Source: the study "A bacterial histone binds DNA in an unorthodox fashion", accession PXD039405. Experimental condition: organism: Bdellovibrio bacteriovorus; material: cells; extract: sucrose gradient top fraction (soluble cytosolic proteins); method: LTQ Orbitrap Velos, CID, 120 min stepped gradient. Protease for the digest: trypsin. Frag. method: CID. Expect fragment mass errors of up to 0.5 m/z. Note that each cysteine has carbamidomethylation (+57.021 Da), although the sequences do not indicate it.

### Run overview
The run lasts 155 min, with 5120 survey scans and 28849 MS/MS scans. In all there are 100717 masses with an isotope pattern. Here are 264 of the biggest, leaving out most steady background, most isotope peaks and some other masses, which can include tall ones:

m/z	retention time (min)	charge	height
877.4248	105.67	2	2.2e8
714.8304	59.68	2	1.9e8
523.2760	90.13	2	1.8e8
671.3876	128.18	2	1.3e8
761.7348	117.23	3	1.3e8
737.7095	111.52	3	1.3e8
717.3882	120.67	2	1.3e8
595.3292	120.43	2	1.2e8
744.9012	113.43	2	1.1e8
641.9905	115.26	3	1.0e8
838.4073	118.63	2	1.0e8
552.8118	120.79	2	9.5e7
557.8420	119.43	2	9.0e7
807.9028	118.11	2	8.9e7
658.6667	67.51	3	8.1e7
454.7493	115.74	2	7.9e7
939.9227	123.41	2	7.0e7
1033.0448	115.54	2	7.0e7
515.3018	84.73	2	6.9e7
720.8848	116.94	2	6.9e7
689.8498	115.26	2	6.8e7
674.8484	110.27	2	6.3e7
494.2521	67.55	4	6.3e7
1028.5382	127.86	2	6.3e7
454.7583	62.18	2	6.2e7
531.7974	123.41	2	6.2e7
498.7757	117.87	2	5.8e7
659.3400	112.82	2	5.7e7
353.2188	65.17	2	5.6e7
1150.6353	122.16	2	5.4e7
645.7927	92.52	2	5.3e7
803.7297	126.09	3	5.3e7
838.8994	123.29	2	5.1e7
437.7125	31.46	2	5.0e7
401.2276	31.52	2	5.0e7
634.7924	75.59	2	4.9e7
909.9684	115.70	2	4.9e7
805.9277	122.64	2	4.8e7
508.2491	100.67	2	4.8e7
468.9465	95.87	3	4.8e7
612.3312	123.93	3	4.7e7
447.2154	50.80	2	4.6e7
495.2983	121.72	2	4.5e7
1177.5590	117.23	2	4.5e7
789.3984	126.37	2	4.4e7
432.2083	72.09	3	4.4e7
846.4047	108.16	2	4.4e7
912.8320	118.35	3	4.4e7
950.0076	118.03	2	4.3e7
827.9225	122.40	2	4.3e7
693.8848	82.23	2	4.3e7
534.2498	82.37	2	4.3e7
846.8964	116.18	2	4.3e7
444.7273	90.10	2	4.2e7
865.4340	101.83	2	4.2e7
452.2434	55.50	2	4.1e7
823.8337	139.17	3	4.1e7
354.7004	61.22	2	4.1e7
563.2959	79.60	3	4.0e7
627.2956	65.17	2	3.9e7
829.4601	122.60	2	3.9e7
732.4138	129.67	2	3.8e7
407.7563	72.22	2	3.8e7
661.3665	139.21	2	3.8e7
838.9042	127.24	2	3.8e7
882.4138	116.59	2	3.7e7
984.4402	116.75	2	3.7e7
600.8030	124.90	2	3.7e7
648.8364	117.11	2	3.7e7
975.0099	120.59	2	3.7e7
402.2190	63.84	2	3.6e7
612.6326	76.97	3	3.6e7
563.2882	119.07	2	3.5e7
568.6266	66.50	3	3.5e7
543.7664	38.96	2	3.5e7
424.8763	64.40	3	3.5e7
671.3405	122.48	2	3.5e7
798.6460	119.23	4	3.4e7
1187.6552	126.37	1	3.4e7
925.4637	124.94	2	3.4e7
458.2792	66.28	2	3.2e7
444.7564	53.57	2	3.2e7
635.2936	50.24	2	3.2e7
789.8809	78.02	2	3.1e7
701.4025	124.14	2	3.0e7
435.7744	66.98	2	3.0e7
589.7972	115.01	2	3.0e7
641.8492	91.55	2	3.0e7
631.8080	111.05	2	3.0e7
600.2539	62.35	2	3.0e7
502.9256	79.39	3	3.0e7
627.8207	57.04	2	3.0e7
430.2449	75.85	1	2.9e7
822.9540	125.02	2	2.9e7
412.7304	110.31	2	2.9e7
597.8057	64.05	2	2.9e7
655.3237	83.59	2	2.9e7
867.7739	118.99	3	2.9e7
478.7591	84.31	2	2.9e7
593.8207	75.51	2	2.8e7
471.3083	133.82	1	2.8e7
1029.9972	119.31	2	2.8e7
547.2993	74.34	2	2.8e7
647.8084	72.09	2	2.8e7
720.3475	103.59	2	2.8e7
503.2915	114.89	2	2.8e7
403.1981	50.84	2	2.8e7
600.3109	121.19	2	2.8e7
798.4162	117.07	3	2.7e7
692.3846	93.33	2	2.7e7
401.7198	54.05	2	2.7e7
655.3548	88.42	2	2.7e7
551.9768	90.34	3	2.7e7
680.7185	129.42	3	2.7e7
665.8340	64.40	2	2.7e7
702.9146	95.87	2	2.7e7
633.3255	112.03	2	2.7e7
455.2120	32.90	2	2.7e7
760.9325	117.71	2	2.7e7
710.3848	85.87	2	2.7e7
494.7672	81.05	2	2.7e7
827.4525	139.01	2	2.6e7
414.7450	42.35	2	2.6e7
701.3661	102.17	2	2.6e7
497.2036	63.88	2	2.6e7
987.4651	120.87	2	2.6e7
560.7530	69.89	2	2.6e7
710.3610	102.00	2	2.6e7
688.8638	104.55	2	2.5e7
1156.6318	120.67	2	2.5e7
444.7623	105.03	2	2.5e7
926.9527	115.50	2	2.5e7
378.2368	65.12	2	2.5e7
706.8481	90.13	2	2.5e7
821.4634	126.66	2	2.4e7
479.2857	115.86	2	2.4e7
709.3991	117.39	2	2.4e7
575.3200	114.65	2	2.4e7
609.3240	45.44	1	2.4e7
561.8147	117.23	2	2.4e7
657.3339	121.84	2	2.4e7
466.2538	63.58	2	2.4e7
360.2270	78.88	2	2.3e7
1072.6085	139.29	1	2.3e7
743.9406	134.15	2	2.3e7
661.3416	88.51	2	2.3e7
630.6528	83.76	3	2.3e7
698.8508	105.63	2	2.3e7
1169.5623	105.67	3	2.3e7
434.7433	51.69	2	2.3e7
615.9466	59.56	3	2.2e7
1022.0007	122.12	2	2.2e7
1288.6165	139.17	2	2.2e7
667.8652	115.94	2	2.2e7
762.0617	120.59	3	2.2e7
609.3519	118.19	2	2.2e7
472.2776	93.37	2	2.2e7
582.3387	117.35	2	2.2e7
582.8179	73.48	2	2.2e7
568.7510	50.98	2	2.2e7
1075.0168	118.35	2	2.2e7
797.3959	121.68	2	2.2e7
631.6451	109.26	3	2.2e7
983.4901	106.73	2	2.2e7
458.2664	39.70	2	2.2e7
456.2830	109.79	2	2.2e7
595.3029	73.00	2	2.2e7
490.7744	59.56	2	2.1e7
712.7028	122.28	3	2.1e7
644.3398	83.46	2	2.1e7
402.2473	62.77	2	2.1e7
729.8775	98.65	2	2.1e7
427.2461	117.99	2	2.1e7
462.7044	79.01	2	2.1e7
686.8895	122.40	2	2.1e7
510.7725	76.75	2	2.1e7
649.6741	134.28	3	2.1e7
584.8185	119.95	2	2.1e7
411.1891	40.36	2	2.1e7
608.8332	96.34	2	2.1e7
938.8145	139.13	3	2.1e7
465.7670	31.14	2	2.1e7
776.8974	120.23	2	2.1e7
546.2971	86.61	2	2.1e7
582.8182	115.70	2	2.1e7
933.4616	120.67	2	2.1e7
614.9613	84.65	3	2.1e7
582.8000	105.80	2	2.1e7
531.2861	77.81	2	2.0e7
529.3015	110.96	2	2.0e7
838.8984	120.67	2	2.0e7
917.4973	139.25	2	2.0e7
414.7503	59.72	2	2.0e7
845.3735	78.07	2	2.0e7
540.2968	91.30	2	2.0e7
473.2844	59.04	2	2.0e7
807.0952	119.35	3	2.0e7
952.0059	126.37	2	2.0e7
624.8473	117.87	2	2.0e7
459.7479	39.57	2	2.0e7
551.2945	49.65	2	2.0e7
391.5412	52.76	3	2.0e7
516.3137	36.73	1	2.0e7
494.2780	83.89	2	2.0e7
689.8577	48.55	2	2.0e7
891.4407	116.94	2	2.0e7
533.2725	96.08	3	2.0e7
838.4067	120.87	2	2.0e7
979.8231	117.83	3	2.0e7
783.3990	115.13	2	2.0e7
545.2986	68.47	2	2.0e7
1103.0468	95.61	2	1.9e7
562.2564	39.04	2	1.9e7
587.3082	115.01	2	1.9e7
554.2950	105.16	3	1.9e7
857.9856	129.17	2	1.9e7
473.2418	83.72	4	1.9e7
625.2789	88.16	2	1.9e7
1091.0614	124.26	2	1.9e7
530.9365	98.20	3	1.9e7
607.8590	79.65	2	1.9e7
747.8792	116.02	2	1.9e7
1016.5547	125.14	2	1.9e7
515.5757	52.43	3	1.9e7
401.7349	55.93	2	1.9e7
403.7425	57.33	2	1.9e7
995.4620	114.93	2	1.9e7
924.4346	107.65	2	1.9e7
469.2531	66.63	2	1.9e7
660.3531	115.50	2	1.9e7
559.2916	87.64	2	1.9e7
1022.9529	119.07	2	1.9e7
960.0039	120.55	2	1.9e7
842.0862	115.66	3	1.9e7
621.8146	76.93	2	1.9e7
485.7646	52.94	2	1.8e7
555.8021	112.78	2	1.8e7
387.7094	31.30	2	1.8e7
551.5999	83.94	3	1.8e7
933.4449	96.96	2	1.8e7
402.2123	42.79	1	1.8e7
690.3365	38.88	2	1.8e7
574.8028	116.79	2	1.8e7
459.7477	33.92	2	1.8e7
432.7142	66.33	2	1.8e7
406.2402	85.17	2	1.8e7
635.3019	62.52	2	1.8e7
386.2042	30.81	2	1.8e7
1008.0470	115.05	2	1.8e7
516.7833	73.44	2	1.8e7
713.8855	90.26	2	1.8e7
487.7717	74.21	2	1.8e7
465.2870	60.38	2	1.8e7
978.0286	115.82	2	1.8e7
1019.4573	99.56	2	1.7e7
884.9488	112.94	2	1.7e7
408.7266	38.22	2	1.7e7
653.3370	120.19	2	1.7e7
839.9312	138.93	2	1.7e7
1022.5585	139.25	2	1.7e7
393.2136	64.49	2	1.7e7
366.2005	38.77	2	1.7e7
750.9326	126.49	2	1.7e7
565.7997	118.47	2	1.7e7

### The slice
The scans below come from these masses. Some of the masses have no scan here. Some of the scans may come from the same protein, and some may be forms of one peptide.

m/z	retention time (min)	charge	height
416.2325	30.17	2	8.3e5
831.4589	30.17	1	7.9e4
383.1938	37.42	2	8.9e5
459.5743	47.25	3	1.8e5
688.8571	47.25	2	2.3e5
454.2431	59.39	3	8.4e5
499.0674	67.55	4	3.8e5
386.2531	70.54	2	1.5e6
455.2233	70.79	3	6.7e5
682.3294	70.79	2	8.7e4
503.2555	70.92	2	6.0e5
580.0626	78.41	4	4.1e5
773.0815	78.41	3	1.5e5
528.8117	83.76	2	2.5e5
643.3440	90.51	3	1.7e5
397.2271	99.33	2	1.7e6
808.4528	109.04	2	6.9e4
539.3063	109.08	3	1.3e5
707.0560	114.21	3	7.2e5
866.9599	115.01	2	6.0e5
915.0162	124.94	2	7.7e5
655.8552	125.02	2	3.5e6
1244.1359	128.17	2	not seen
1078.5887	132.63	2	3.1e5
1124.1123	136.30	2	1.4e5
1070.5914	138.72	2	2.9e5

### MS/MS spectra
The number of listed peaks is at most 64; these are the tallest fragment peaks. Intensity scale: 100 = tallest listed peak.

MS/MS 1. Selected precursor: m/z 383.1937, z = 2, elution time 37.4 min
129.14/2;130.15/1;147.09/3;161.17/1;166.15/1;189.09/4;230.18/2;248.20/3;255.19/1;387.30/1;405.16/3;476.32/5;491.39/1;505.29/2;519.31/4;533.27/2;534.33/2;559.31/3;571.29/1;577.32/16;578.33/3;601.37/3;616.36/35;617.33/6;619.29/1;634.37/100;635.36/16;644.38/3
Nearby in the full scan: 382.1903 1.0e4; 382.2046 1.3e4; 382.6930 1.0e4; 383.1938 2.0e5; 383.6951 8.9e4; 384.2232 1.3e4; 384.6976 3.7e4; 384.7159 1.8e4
Possible sequences: {"MGTDITK": "99%"}
Fragment ions: y1 = 147.09, b2 = 189.09, y2 = 248.20, b4 = 405.16, y4 = 476.32, y5-18 = 559.31, y5 = 577.32, y5 13C = 578.33, b6-18 = 601.37, y6-18 = 616.36, b6 = 619.29, y6 = 634.37, y6 13C = 635.36

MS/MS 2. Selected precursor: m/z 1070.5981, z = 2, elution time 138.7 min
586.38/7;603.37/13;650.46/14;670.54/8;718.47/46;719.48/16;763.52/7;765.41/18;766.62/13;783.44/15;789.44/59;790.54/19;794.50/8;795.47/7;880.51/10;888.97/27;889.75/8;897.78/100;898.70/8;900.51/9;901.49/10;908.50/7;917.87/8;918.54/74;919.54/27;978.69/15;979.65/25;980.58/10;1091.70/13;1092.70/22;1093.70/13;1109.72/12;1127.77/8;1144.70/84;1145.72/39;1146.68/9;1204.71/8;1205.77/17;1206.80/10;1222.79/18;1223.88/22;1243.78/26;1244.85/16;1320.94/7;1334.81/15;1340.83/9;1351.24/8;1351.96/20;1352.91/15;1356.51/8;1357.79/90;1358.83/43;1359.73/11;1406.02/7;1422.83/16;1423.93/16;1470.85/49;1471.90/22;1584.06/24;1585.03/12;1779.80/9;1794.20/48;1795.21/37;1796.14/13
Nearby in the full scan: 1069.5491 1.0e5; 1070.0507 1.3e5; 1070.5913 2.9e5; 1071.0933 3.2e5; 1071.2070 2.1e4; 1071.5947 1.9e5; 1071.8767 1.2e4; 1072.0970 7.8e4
Possible sequences: {"NTMPILINVLLEADQNTLK": "90%"}
Fragment ions: y5-17 = 586.38, y5 = 603.37, b6 = 670.54, y6 = 718.47, y6 13C = 719.48, b7 = 783.44, y7 = 789.44, y7 13C = 790.54, b8-17 = 880.51, y16^2 = 897.78, y8-18 = 900.51, y8-17 = 901.49, y8 = 918.54, y8 13C = 919.54, b9-18 = 978.69, b9-17 = 979.65, b9-17 13C = 980.58, b10-18 = 1091.70, b10-17 = 1092.70, b10-17 13C = 1093.70, b10 = 1109.72, y10 = 1144.70, y10 13C = 1145.72, b11-18 = 1204.71, b11-17 = 1205.77, b11-17 13C = 1206.80, b11 = 1222.79, y11 = 1243.78, y11 13C = 1244.85, b12-17 = 1334.81, y12-17 = 1340.83, b12 = 1351.96, b12 13C = 1352.91, y12 = 1357.79, y12 13C = 1358.83, b13-17 = 1406.02, b13 = 1422.83, b13 13C = 1423.93, y13 = 1470.85, y13 13C = 1471.90, y14 = 1584.06, y14 13C = 1585.03, y16 = 1794.20, y16 13C = 1795.21

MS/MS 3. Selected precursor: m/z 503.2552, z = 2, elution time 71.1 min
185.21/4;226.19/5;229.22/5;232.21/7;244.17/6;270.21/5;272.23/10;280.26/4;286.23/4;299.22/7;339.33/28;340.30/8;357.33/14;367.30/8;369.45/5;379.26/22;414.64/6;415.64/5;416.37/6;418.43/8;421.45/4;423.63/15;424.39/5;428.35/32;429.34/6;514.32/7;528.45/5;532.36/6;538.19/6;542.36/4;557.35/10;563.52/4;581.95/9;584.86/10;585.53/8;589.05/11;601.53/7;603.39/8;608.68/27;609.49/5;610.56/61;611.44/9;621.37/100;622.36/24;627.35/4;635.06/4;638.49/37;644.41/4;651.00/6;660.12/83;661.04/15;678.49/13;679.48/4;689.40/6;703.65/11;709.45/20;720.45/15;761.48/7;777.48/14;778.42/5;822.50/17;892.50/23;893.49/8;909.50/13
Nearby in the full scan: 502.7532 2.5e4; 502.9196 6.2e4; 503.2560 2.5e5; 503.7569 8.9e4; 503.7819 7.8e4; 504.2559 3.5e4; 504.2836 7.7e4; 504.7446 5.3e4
Possible sequences: no confident match

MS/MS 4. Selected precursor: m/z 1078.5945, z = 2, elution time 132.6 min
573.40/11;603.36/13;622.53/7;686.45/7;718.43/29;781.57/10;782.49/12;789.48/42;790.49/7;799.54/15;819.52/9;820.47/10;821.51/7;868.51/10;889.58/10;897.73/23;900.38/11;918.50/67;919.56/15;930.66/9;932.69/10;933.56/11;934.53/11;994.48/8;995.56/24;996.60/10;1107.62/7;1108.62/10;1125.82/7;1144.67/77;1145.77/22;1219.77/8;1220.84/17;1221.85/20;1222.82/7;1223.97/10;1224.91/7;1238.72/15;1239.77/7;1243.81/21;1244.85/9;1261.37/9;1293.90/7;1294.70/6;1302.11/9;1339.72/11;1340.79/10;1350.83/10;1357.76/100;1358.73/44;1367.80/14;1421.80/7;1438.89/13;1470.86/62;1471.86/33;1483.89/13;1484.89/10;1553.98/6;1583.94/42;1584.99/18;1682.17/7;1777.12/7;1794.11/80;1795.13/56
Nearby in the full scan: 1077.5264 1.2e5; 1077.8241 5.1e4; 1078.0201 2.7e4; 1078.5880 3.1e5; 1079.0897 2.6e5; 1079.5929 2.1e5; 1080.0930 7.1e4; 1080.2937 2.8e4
Against scan 2, this peptide measures about 15.99 Da heavier. The peaks in common include scan 2's y8, y10, y11, y12, y13, y14, y16 and y16^2. Shifted by that mass: scan 2's b6 to 686.45, b7 to 799.54, b10 to 1125.82, b11 to 1238.72, b12 to 1367.80.
Possible sequences: {"NTM[+15.9949]PILINVLLEADQNTLK": "90%"}
Fragment ions: b5 = 573.40, y5 = 603.36, y11^2 = 622.53, b6 = 686.45, y6 = 718.43, b7-18 = 781.57, b7-17 = 782.49, y7 = 789.48, y7 13C = 790.49, b7 = 799.54, y16^2 = 897.73, y8 = 918.50, y8 13C = 919.56, b9-17 = 995.56, b9-17 13C = 996.60, b10-18 = 1107.62, b10-17 = 1108.62, b10 = 1125.82, y10 = 1144.67, y10 13C = 1145.77, b11-18 = 1220.84, b11 = 1238.72, b11 13C = 1239.77, y11 = 1243.81, y11 13C = 1244.85, y12-18 = 1339.72, b12-17 = 1350.83, y12 = 1357.76, y12 13C = 1358.73, b12 = 1367.80, b13-17 = 1421.80, b13 = 1438.89, y13 = 1470.86, y13 13C = 1471.86, b14 = 1553.98, y14 = 1583.94, y14 13C = 1584.99, y16-17 = 1777.12, y16 = 1794.11, y16 13C = 1795.13

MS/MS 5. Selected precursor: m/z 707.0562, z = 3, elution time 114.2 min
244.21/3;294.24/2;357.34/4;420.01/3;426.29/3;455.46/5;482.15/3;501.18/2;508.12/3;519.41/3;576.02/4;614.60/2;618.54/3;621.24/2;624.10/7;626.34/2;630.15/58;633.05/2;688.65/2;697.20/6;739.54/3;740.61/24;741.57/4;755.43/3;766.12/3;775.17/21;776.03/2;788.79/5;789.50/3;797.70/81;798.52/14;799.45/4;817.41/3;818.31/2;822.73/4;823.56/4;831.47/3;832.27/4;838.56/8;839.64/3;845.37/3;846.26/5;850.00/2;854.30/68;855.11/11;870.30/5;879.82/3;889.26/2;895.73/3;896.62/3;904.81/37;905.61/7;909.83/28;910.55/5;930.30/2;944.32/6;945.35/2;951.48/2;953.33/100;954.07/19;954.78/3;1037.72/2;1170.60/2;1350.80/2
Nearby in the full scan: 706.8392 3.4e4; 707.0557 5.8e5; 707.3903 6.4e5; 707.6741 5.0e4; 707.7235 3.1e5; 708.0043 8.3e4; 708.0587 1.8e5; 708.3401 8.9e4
Possible sequences: {"DVPTINSQNIQAPLRDLPK": "99%"}
Fragment ions: y2 = 244.21, b3-18 = 294.24, y3 = 357.34, y9^2 = 519.41, y10^2 = 576.02, y12^2 = 697.20, y13^2 = 740.61, y14^2 = 797.70, y7 = 838.56, y7 13C = 839.64, y15^2 = 854.30, y16^2 = 904.81, y8 = 909.83, y17^2 = 953.33, y9 = 1037.72

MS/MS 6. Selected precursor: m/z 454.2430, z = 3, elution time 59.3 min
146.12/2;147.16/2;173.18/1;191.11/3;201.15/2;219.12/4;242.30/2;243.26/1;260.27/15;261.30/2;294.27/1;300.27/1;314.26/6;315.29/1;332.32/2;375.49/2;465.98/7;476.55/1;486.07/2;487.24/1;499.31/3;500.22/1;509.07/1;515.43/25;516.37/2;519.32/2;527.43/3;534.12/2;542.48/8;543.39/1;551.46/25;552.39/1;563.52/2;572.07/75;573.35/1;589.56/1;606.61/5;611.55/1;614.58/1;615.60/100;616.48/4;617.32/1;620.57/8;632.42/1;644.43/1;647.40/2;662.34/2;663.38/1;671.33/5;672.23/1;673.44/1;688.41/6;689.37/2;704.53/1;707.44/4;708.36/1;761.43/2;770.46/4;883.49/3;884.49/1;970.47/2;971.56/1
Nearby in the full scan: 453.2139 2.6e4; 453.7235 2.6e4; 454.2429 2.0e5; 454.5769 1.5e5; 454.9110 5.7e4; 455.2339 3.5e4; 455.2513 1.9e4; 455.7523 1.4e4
Possible sequences: {"MSLVNKPSEDIK": "99%"}
Fragment ions: a2 = 191.11, b2-18 = 201.15, b2 = 219.12, y2 = 260.27, b3-18 = 314.26, y8^2 = 465.98, y9^2 = 515.43, b5-18 = 527.43, b10-18^2 = 542.48, b10^2 = 551.46, y10^2 = 572.07, y11-18^2 = 606.61, y11^2 = 615.60, y6-17 = 671.33, y6-17 13C = 672.23, y6 = 688.41, y6 13C = 689.37, b7 = 770.46

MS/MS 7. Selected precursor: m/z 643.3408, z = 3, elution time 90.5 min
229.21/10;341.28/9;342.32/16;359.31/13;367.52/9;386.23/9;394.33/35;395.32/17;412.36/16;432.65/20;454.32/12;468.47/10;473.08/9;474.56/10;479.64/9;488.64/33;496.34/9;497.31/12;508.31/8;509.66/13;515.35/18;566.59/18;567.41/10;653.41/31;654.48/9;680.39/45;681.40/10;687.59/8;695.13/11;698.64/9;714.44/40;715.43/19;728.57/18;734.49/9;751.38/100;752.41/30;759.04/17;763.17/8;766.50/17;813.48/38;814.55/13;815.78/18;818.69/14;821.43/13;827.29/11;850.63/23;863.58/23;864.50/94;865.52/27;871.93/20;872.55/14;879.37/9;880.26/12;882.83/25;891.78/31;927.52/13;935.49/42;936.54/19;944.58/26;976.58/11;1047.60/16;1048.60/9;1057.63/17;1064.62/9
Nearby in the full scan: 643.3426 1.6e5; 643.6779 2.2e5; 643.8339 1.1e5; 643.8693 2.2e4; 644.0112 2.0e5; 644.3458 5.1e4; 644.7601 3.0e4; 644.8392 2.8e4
Possible sequences: {"QGLLKPDQLALAM[+15.9949]EEQK": "99%"}
Fragment ions: y3-18 = 386.23, b4-18 = 394.33, b4 = 412.36, y8^2 = 468.47, b9^2 = 497.31, y5 = 680.39, y5 13C = 681.40, y12^2 = 695.13, b13^2 = 698.64, b7-18 = 734.49, y6 = 751.38, y13^2 = 759.04, b14^2 = 763.17, y14^2 = 815.78, y7 = 864.50, y7 13C = 865.52, y15^2 = 871.93, b16^2 = 891.78, y8 = 935.49, y8 13C = 936.54, b10 = 1064.62

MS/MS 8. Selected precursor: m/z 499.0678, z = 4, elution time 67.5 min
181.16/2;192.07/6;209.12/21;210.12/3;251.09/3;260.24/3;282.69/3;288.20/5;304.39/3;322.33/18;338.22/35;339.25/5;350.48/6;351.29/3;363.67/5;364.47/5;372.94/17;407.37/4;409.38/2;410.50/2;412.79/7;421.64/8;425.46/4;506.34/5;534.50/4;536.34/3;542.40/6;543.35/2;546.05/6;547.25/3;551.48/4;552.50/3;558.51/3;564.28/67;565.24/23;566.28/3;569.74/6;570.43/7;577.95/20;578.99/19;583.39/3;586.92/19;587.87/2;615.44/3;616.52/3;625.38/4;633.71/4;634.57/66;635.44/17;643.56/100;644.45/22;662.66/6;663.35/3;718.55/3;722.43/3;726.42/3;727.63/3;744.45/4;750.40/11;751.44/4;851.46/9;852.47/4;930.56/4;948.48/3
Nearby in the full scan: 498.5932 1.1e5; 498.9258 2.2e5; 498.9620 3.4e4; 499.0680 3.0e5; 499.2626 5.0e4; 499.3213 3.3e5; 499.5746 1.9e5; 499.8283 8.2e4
Possible sequences: no reliable match

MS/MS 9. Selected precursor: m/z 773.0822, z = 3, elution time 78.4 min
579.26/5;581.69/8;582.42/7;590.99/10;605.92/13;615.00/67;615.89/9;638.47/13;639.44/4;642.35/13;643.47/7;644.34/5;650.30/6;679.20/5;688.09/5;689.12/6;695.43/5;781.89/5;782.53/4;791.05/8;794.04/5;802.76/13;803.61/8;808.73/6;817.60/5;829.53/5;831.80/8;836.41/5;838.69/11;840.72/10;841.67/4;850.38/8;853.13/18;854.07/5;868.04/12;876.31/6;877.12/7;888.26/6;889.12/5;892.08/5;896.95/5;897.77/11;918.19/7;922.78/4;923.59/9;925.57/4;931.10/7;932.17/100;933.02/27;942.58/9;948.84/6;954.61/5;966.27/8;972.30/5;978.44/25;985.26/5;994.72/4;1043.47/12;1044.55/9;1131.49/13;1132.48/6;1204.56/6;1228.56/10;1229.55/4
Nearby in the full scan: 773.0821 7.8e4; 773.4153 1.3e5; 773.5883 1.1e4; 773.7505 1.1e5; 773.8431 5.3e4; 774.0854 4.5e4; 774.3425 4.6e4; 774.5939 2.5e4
Possible sequences: {"AASTGHLVVSTLHTNDAPGTVIR": "99%"}
Fragment ions: y11^2 = 590.99, y6 = 642.35, y6 13C = 643.47, y15^2 = 791.05, b9 = 836.41, b17^2 = 838.69, y16^2 = 840.72, b10 = 923.59, y9 = 942.58, y10 = 1043.47

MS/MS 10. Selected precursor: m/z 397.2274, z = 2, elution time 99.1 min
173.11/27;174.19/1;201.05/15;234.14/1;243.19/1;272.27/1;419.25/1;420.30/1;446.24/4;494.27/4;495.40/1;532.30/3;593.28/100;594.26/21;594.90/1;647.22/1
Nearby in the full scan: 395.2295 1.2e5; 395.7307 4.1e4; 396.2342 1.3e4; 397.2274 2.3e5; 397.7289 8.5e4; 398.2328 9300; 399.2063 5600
Possible sequences: {"SLFDIAK": "65%", "SIFDLAK": "25%"}
These differ only by I and L, which have the same mass.
Fragment ions under the best match: a2 = 173.11, b2 = 201.05, y4 = 446.24, y5 = 593.28, y5 13C = 594.26

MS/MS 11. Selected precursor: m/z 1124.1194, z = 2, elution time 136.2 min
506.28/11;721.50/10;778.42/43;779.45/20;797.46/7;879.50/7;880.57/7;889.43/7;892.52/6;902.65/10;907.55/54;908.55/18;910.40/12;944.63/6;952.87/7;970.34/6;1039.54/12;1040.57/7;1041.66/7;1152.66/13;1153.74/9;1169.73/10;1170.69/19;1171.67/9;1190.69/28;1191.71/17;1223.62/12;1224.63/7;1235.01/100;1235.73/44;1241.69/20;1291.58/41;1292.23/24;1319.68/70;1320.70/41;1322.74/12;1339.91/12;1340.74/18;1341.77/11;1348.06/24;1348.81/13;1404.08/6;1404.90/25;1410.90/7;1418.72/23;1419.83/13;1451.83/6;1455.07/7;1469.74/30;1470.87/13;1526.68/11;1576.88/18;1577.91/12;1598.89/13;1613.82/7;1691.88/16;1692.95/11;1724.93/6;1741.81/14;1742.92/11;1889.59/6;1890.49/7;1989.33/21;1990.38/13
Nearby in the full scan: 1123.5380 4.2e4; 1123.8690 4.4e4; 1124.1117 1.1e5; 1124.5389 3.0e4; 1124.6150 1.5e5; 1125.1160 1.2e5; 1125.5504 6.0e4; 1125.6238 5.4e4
Possible sequences: {"ILESIDGTVEIAVEGSQFVLK": "90%"}
Fragment ions: y4 = 506.28, y6 = 721.50, y7 = 778.42, y7 13C = 779.45, y8-18 = 889.43, y8 = 907.55, y8 13C = 908.55, b9-18 = 910.40, b10-18 = 1039.54, b10-18 13C = 1040.57, b11-18 = 1152.66, b11-18 13C = 1153.74, b11 = 1170.69, b11 13C = 1171.67, y11 = 1190.69, y11 13C = 1191.71, b12-18 = 1223.62, b12-18 13C = 1224.63, b12 = 1241.69, y12 = 1319.68, y12 13C = 1320.70, b13-18 = 1322.74, b13 = 1340.74, b13 13C = 1341.77, y13 = 1418.72, y13 13C = 1419.83, b14-18 = 1451.83, b14 = 1469.74, b14 13C = 1470.87, b15 = 1526.68, y15 = 1576.88, y15 13C = 1577.91, b16 = 1613.82, y16 = 1691.88, y16 13C = 1692.95, b17-17 = 1724.93, b17 = 1741.81, b17 13C = 1742.92

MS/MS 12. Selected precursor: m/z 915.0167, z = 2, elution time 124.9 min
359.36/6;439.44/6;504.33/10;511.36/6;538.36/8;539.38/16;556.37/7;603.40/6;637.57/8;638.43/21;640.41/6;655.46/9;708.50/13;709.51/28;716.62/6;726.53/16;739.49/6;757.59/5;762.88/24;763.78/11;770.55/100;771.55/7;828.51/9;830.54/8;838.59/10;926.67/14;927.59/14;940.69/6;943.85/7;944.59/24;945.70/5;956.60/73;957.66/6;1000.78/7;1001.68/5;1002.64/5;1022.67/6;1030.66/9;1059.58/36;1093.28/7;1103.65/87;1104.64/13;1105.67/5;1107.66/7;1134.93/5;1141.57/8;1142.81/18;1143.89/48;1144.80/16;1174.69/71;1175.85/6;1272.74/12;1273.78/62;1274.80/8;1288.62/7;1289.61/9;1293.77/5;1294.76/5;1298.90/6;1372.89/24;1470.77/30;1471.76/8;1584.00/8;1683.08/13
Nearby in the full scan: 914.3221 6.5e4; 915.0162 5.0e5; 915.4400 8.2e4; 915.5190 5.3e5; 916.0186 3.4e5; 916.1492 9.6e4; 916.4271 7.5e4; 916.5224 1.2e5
Possible sequences: {"AGNTLVVAFADPSNIIVK": "99%"}
Fragment ions: y3 = 359.36, b5-18 = 439.44, b6-18 = 538.36, b6-17 = 539.38, b6 = 556.37, b7-17 = 638.43, b7 = 655.46, b8-18 = 708.50, b8-17 = 709.51, b8 = 726.53, y7 = 770.55, y7 13C = 771.55, b10-18 = 926.67, b10 = 944.59, b10 13C = 945.70, y9 = 956.60, y9 13C = 957.66, b11 = 1059.58, y10 = 1103.65, y10 13C = 1104.64, y11 = 1174.69, y11 13C = 1175.85, y12 = 1273.78, y12 13C = 1274.80, y13 = 1372.89, b15 = 1470.77, b15 13C = 1471.76, b16 = 1584.00, b17 or y16-18 = 1683.08

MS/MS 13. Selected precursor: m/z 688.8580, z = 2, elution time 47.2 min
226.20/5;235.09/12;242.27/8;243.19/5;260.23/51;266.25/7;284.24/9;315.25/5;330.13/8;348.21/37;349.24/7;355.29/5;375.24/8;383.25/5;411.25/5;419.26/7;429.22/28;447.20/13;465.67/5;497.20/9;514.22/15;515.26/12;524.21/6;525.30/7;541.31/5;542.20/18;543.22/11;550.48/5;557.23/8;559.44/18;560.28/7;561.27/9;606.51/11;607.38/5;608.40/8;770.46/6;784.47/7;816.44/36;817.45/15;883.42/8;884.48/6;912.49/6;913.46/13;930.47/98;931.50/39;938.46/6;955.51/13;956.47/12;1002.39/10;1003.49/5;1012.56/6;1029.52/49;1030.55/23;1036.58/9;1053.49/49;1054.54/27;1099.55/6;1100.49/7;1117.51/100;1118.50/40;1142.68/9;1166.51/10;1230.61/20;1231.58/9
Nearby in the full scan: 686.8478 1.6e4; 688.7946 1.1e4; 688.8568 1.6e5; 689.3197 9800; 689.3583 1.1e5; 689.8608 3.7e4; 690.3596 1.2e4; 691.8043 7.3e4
Against scan 6, the neutral mass is about 15.99 Da heavier. Shared peaks include scan 6's y2 and y8^2. Shifted by that mass, divided by the ion's charge: scan 6's b2 to 235.09, b10^2 to 559.44.
Possible sequences: {"M[+15.9949]SLVNKPSEDIK": "99%"}
Fragment ions: b2 = 235.09, y2-18 = 242.27, y2 = 260.23, b3-18 = 330.13, b3 = 348.21, y3 = 375.24, a4 = 419.26, b4-18 = 429.22, b4 = 447.20, y8^2 = 465.67, b10^2 = 559.44, b5 = 561.27, y11-18^2 = 606.51, y7 = 816.44, y7 13C = 817.45, y8-18 = 912.49, y8-17 = 913.46, y8 = 930.47, y8 13C = 931.50, b9 = 1002.39, b9 13C = 1003.49, y9-17 = 1012.56, y9 = 1029.52, y9 13C = 1030.55, b10-18 = 1099.55, b10-17 = 1100.49, b10 = 1117.51, b10 13C = 1118.50, y10 = 1142.68, b11 = 1230.61, b11 13C = 1231.58

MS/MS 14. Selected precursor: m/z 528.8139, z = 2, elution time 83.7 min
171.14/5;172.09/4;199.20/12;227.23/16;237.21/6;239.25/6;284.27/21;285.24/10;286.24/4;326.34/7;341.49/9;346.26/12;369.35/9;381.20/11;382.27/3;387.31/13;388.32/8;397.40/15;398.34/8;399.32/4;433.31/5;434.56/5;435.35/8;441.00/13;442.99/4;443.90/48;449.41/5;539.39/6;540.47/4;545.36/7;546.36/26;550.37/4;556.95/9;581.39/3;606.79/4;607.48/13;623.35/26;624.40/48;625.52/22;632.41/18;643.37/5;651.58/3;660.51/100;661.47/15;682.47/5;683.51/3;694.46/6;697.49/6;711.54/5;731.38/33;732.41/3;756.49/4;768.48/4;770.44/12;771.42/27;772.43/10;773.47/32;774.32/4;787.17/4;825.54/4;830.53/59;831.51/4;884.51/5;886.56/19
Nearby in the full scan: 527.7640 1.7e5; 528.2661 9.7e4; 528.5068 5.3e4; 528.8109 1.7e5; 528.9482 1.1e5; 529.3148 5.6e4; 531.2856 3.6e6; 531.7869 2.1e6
Possible sequences: {"AVLLNLSNGR": "99%"}
Fragment ions: b2 = 171.14, b3 = 284.27, y3 = 346.26, a4 = 369.35, y7^2 = 387.31, b4 = 397.40, y4 = 433.31, y8^2 = 443.90, y5 = 546.36, b6-17 = 607.48, b6 = 624.40, b6 13C = 625.52, y6-17 = 643.37, y6 = 660.51, y6 13C = 661.47, b7-17 = 694.46, b7 = 711.54, y7-17 = 756.49, y7 = 773.47, y7 13C = 774.32, b8 = 825.54, y8 = 886.56

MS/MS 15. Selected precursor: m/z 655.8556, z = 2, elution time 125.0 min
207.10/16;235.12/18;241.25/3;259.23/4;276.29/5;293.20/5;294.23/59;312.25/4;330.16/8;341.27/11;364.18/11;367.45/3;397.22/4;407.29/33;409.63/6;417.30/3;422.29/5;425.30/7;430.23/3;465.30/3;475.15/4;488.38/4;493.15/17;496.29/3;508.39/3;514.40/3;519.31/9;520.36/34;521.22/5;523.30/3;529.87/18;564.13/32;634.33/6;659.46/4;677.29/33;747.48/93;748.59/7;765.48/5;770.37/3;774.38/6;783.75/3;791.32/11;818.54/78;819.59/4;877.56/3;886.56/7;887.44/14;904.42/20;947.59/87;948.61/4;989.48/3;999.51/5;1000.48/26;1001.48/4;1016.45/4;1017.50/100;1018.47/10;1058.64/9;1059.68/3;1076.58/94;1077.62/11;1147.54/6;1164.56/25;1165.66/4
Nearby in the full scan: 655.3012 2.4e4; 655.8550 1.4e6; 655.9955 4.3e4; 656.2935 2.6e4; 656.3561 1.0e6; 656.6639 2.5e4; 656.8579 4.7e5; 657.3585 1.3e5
Possible sequences: {"AYEEALNLLFK": "99%"}
Fragment ions: a2 = 207.10, b2 = 235.12, y2 = 294.23, b3 = 364.18, y3 = 407.29, b4-18 = 475.15, b4 = 493.15, y4 = 520.36, y4 13C = 521.22, y9-18^2 = 529.87, b5 = 564.13, y5 = 634.33, b6 = 677.29, y6 = 747.48, y6 13C = 748.59, b7-17 = 774.38, b7 = 791.32, y7 = 818.54, y7 13C = 819.59, b8-18 = 886.56, b8-17 = 887.44, b8 = 904.42, y8 = 947.59, y8 13C = 948.61, a9 = 989.48, b9-18 = 999.51, b9-17 = 1000.48, b9-17 13C = 1001.48, b9 = 1017.50, b9 13C = 1018.47, y9-18 = 1058.64, y9-18 13C = 1059.68, y9 = 1076.58, y9 13C = 1077.62, b10-17 = 1147.54, b10 = 1164.56, b10 13C = 1165.66

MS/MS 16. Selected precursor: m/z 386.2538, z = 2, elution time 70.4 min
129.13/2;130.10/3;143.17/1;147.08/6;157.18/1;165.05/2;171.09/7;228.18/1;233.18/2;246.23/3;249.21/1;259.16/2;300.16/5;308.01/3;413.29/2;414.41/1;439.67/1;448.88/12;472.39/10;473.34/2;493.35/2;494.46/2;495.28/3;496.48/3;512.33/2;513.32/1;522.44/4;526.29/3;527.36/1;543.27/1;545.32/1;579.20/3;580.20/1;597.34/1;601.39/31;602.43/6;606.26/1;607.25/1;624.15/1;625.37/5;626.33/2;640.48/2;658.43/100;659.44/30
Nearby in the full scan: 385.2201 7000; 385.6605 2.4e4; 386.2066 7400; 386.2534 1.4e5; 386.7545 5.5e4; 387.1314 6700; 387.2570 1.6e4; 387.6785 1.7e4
Possible sequences: {"IGEILVK": "99%"}
Fragment ions: y1-17 = 130.10, y1 = 147.08, b2 = 171.09, y2 = 246.23, b3 = 300.16, b4 = 413.29, y4 = 472.39, y4 13C = 473.34, b5 = 526.29, b5 13C = 527.36, y5 = 601.39, y5 13C = 602.43, b6 = 625.37, b6 13C = 626.33, y6 = 658.43, y6 13C = 659.44

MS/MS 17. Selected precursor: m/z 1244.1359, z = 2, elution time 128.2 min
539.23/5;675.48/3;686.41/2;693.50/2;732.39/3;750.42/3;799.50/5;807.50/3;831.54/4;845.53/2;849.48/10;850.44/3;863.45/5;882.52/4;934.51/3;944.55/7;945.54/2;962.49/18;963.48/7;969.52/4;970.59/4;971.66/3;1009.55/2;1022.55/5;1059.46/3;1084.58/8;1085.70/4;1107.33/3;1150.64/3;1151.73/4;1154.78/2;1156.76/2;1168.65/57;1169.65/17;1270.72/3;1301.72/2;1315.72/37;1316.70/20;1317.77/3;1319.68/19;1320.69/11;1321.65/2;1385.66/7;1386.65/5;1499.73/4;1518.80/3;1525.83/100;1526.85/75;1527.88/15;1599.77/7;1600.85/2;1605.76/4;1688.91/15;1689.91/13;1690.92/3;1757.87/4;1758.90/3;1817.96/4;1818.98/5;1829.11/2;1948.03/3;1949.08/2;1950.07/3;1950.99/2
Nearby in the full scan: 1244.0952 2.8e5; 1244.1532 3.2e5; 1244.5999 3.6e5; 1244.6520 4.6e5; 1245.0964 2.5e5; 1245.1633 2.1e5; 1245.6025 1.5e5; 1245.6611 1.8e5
Possible sequences: {"IVGISAEEYPIFPTYNSQAFIK": "90%"}
Fragment ions: y6-18 = 675.48, y6 = 693.50, b8 = 799.50, y7 = 807.50, a9 = 934.51, b9-18 = 944.55, b9 = 962.49, b9 13C = 963.48, y8 = 970.59, y8 13C = 971.66, y17^2 = 1009.55, b10 = 1059.46, y10-18 = 1150.64, b11-18 = 1154.78, y10 = 1168.65, y10 13C = 1169.65, b12-18 = 1301.72, y11 = 1315.72, y11 13C = 1316.70, b12 = 1319.68, b12 13C = 1320.69, b14-18 = 1499.73, y13 = 1525.83, y13 13C = 1526.85, y14 = 1688.91, y14 13C = 1689.91, y15 = 1817.96, y15 13C = 1818.98

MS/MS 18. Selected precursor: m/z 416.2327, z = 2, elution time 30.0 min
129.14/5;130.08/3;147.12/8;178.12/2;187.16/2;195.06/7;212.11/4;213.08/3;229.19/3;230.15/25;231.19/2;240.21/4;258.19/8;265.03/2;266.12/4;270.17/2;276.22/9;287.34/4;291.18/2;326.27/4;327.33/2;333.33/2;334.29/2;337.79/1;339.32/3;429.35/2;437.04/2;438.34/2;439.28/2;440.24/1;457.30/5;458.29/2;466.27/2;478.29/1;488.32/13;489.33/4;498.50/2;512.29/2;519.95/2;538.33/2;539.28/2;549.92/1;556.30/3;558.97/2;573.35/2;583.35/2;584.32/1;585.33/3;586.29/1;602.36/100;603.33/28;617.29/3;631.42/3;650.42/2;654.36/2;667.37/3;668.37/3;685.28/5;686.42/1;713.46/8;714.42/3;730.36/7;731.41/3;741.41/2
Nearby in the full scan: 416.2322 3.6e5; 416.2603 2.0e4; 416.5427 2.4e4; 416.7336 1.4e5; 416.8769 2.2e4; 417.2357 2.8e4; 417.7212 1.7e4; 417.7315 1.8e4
Possible sequences: {"TQNIVEK": "99%"}
Fragment ions: y1-18 = 129.14, y1 = 147.12, b2-18 = 212.11, b2 = 230.15, y2-18 = 258.19, y2 = 276.22, b3-18 = 326.27, b4 = 457.30, b4 13C = 458.29, y4 = 488.32, y4 13C = 489.33, b5-17 = 539.28, b5 = 556.30, y5-17 = 585.33, y5-17 13C = 586.29, y5 = 602.36, y5 13C = 603.33, b6-18 = 667.37, b6-17 = 668.37, b6 = 685.28, b6 13C = 686.42, y6-17 = 713.46, y6-17 13C = 714.42, y6 = 730.36, y6 13C = 731.41

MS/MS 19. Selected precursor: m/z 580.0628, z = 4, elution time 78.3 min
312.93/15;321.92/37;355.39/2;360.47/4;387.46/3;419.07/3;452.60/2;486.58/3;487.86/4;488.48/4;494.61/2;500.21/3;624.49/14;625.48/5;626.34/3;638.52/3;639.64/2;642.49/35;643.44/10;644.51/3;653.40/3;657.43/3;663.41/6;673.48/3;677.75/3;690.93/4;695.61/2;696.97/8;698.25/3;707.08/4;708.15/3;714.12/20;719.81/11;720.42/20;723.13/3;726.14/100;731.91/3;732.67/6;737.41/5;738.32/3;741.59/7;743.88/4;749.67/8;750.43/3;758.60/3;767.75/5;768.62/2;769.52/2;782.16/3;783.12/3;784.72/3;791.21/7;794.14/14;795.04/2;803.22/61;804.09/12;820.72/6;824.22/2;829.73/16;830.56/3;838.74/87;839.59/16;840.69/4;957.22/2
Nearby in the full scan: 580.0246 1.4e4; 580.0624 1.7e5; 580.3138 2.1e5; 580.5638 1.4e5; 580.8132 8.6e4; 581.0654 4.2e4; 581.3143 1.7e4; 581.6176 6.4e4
Possible sequences: {"AASTGHLVVSTLHTNDAPGTVIR": "99%"}
Fragment ions: y6^2 = 321.92, y6-18 = 624.49, y6-18 13C = 625.48, y6 = 642.49, y6 13C = 643.44, y21^3 = 726.14, b8 = 737.41, b8 13C = 738.32, b16-18^2 = 794.14, b16^2 = 803.22, b17^2 = 838.74

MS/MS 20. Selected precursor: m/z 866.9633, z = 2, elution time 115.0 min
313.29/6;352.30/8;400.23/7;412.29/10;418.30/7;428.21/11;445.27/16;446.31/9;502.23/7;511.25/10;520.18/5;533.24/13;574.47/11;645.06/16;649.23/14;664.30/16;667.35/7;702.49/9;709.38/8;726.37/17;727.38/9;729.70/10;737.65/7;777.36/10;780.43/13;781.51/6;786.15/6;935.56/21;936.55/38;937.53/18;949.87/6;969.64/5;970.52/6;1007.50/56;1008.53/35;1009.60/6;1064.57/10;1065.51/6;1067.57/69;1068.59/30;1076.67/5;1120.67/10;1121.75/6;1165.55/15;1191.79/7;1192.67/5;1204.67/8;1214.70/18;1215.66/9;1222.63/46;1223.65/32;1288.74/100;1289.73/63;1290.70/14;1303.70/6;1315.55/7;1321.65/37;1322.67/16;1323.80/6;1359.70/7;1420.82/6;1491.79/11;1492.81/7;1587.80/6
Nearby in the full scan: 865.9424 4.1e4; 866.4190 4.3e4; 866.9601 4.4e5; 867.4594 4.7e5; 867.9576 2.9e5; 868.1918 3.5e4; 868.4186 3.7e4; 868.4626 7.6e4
Possible sequences: {"IQAVVGTESAIMSGIEK": "99%"}
Fragment ions: b3 = 313.29, b4 = 412.29, y4-18 = 428.21, b5 = 511.25, y5 = 533.24, y11-18^2 = 574.47, y6 = 664.30, y7 = 777.36, b8-18 = 780.43, y9 = 935.56, y10 = 1064.57, y10 13C = 1065.51, y11 = 1165.55, y12-18 = 1204.67, y12 = 1222.63, y12 13C = 1223.65, y13-18 = 1303.70, y13 = 1321.65, y13 13C = 1322.67, y14 = 1420.82, y15 = 1491.79, y15 13C = 1492.81

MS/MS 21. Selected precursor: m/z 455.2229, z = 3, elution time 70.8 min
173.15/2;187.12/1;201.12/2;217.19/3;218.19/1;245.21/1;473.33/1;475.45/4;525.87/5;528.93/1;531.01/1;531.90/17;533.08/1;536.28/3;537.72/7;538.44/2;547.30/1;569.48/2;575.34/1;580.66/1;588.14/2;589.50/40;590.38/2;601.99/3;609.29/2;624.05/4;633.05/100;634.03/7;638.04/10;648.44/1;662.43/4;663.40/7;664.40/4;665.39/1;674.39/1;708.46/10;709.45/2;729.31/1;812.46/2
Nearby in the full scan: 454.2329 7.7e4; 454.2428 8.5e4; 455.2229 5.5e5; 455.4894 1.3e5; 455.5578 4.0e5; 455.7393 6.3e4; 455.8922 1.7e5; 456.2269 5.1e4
Possible sequences: {"VSDIHFEPYEK": "99%"}
Fragment ions: y7^2 = 475.45, y8^2 = 531.90, y4 = 536.28, y9^2 = 589.50, b10^2 = 609.29, y10^2 = 633.05, y6 = 812.46

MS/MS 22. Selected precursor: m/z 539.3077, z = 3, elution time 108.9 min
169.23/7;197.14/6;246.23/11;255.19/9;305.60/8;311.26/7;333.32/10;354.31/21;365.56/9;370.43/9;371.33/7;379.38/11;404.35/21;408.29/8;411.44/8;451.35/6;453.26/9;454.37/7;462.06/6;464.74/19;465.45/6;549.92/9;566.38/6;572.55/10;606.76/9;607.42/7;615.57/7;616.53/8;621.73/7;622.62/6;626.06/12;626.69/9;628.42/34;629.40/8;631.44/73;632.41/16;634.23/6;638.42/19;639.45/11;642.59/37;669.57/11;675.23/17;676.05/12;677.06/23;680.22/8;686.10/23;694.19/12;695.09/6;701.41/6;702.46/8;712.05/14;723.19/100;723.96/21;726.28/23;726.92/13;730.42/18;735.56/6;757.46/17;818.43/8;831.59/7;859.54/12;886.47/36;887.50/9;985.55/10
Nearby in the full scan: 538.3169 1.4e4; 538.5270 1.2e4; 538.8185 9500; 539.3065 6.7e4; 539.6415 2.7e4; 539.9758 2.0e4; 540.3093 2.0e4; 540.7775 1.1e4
Possible sequences: {"RGVTTIEEVLNASVK": "99%"}
Fragment ions: b2-17 = 197.14, y2 = 246.23, y3 = 333.32, b7-18^2 = 370.43, b7^2 = 379.38, y4 = 404.35, b10^2 = 549.92, b11^2 = 606.76, b6 = 628.42, b6 13C = 629.40, y6 = 631.44, y6 13C = 632.41, b12^2 = 642.59, b13-18^2 = 677.06, b13^2 = 686.10, y7 or y14^2 = 730.42, b14^2 = 735.56, b7 = 757.46, y8 = 859.54, b8 = 886.47, b8 13C = 887.50, b9 = 985.55

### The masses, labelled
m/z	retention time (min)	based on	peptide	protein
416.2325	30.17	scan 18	TQNIVEK	dnaN
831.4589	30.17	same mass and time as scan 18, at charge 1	TQNIVEK	dnaN
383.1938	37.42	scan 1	MGTDITK	Lipoprotein (Q6MN20)
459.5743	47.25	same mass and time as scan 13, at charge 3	M[+15.9949]SLVNKPSEDIK	dnaN
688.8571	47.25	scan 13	M[+15.9949]SLVNKPSEDIK	dnaN
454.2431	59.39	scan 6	MSLVNKPSEDIK	dnaN
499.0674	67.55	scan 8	unknown	-
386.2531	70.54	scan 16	IGEILVK	pilB
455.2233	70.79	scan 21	VSDIHFEPYEK	pilB
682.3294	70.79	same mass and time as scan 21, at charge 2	VSDIHFEPYEK	pilB
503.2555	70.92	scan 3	unknown	-
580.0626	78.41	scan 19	AASTGHLVVSTLHTNDAPGTVIR	pilB
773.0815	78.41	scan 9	AASTGHLVVSTLHTNDAPGTVIR	pilB
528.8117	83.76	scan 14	AVLLNLSNGR	dnaN
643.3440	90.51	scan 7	QGLLKPDQLALAM[+15.9949]EEQK	pilB
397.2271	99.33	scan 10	SLFDIAK (I or L uncertain)	dnaN
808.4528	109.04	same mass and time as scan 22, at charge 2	RGVTTIEEVLNASVK	pilB
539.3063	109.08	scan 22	RGVTTIEEVLNASVK	pilB
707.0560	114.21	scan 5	DVPTINSQNIQAPLRDLPK	Lipoprotein (Q6MN20)
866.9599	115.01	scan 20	IQAVVGTESAIMSGIEK	pilB
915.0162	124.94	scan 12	AGNTLVVAFADPSNIIVK	pilB
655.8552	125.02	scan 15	AYEEALNLLFK	Lipoprotein (Q6MN20)
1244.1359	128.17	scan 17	IVGISAEEYPIFPTYNSQAFIK	dnaN
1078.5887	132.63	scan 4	NTM[+15.9949]PILINVLLEADQNTLK	dnaN
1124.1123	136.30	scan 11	ILESIDGTVEIAVEGSQFVLK	dnaN
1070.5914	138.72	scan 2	NTMPILINVLLEADQNTLK	dnaN

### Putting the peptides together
- Scans 1, 5 and 15: 3 peptides of Lipoprotein (Bd1443, Q6MN20). These scans cover residues 28-46 and 144-161 of its 173 residues.
- Scans 2, 4, 6, 10, 11, 13, 14, 17 and 18: 7 peptides of Beta sliding clamp (dnaN, Q6MRS0). These scans cover residues 17-23, 25-43, 73-79, 107-128, 177-188, 208-228 and 282-291 of its 368 residues.
- Scans 7, 9, 12, 16, 19, 20, 21 and 22: 7 peptides of Type IV pilus biogenesis protein PilB (pilB, Q6MMW4). These scans cover residues 6-29, 94-111, 122-138, 198-208, 406-428 and 550-564 of its 566 residues.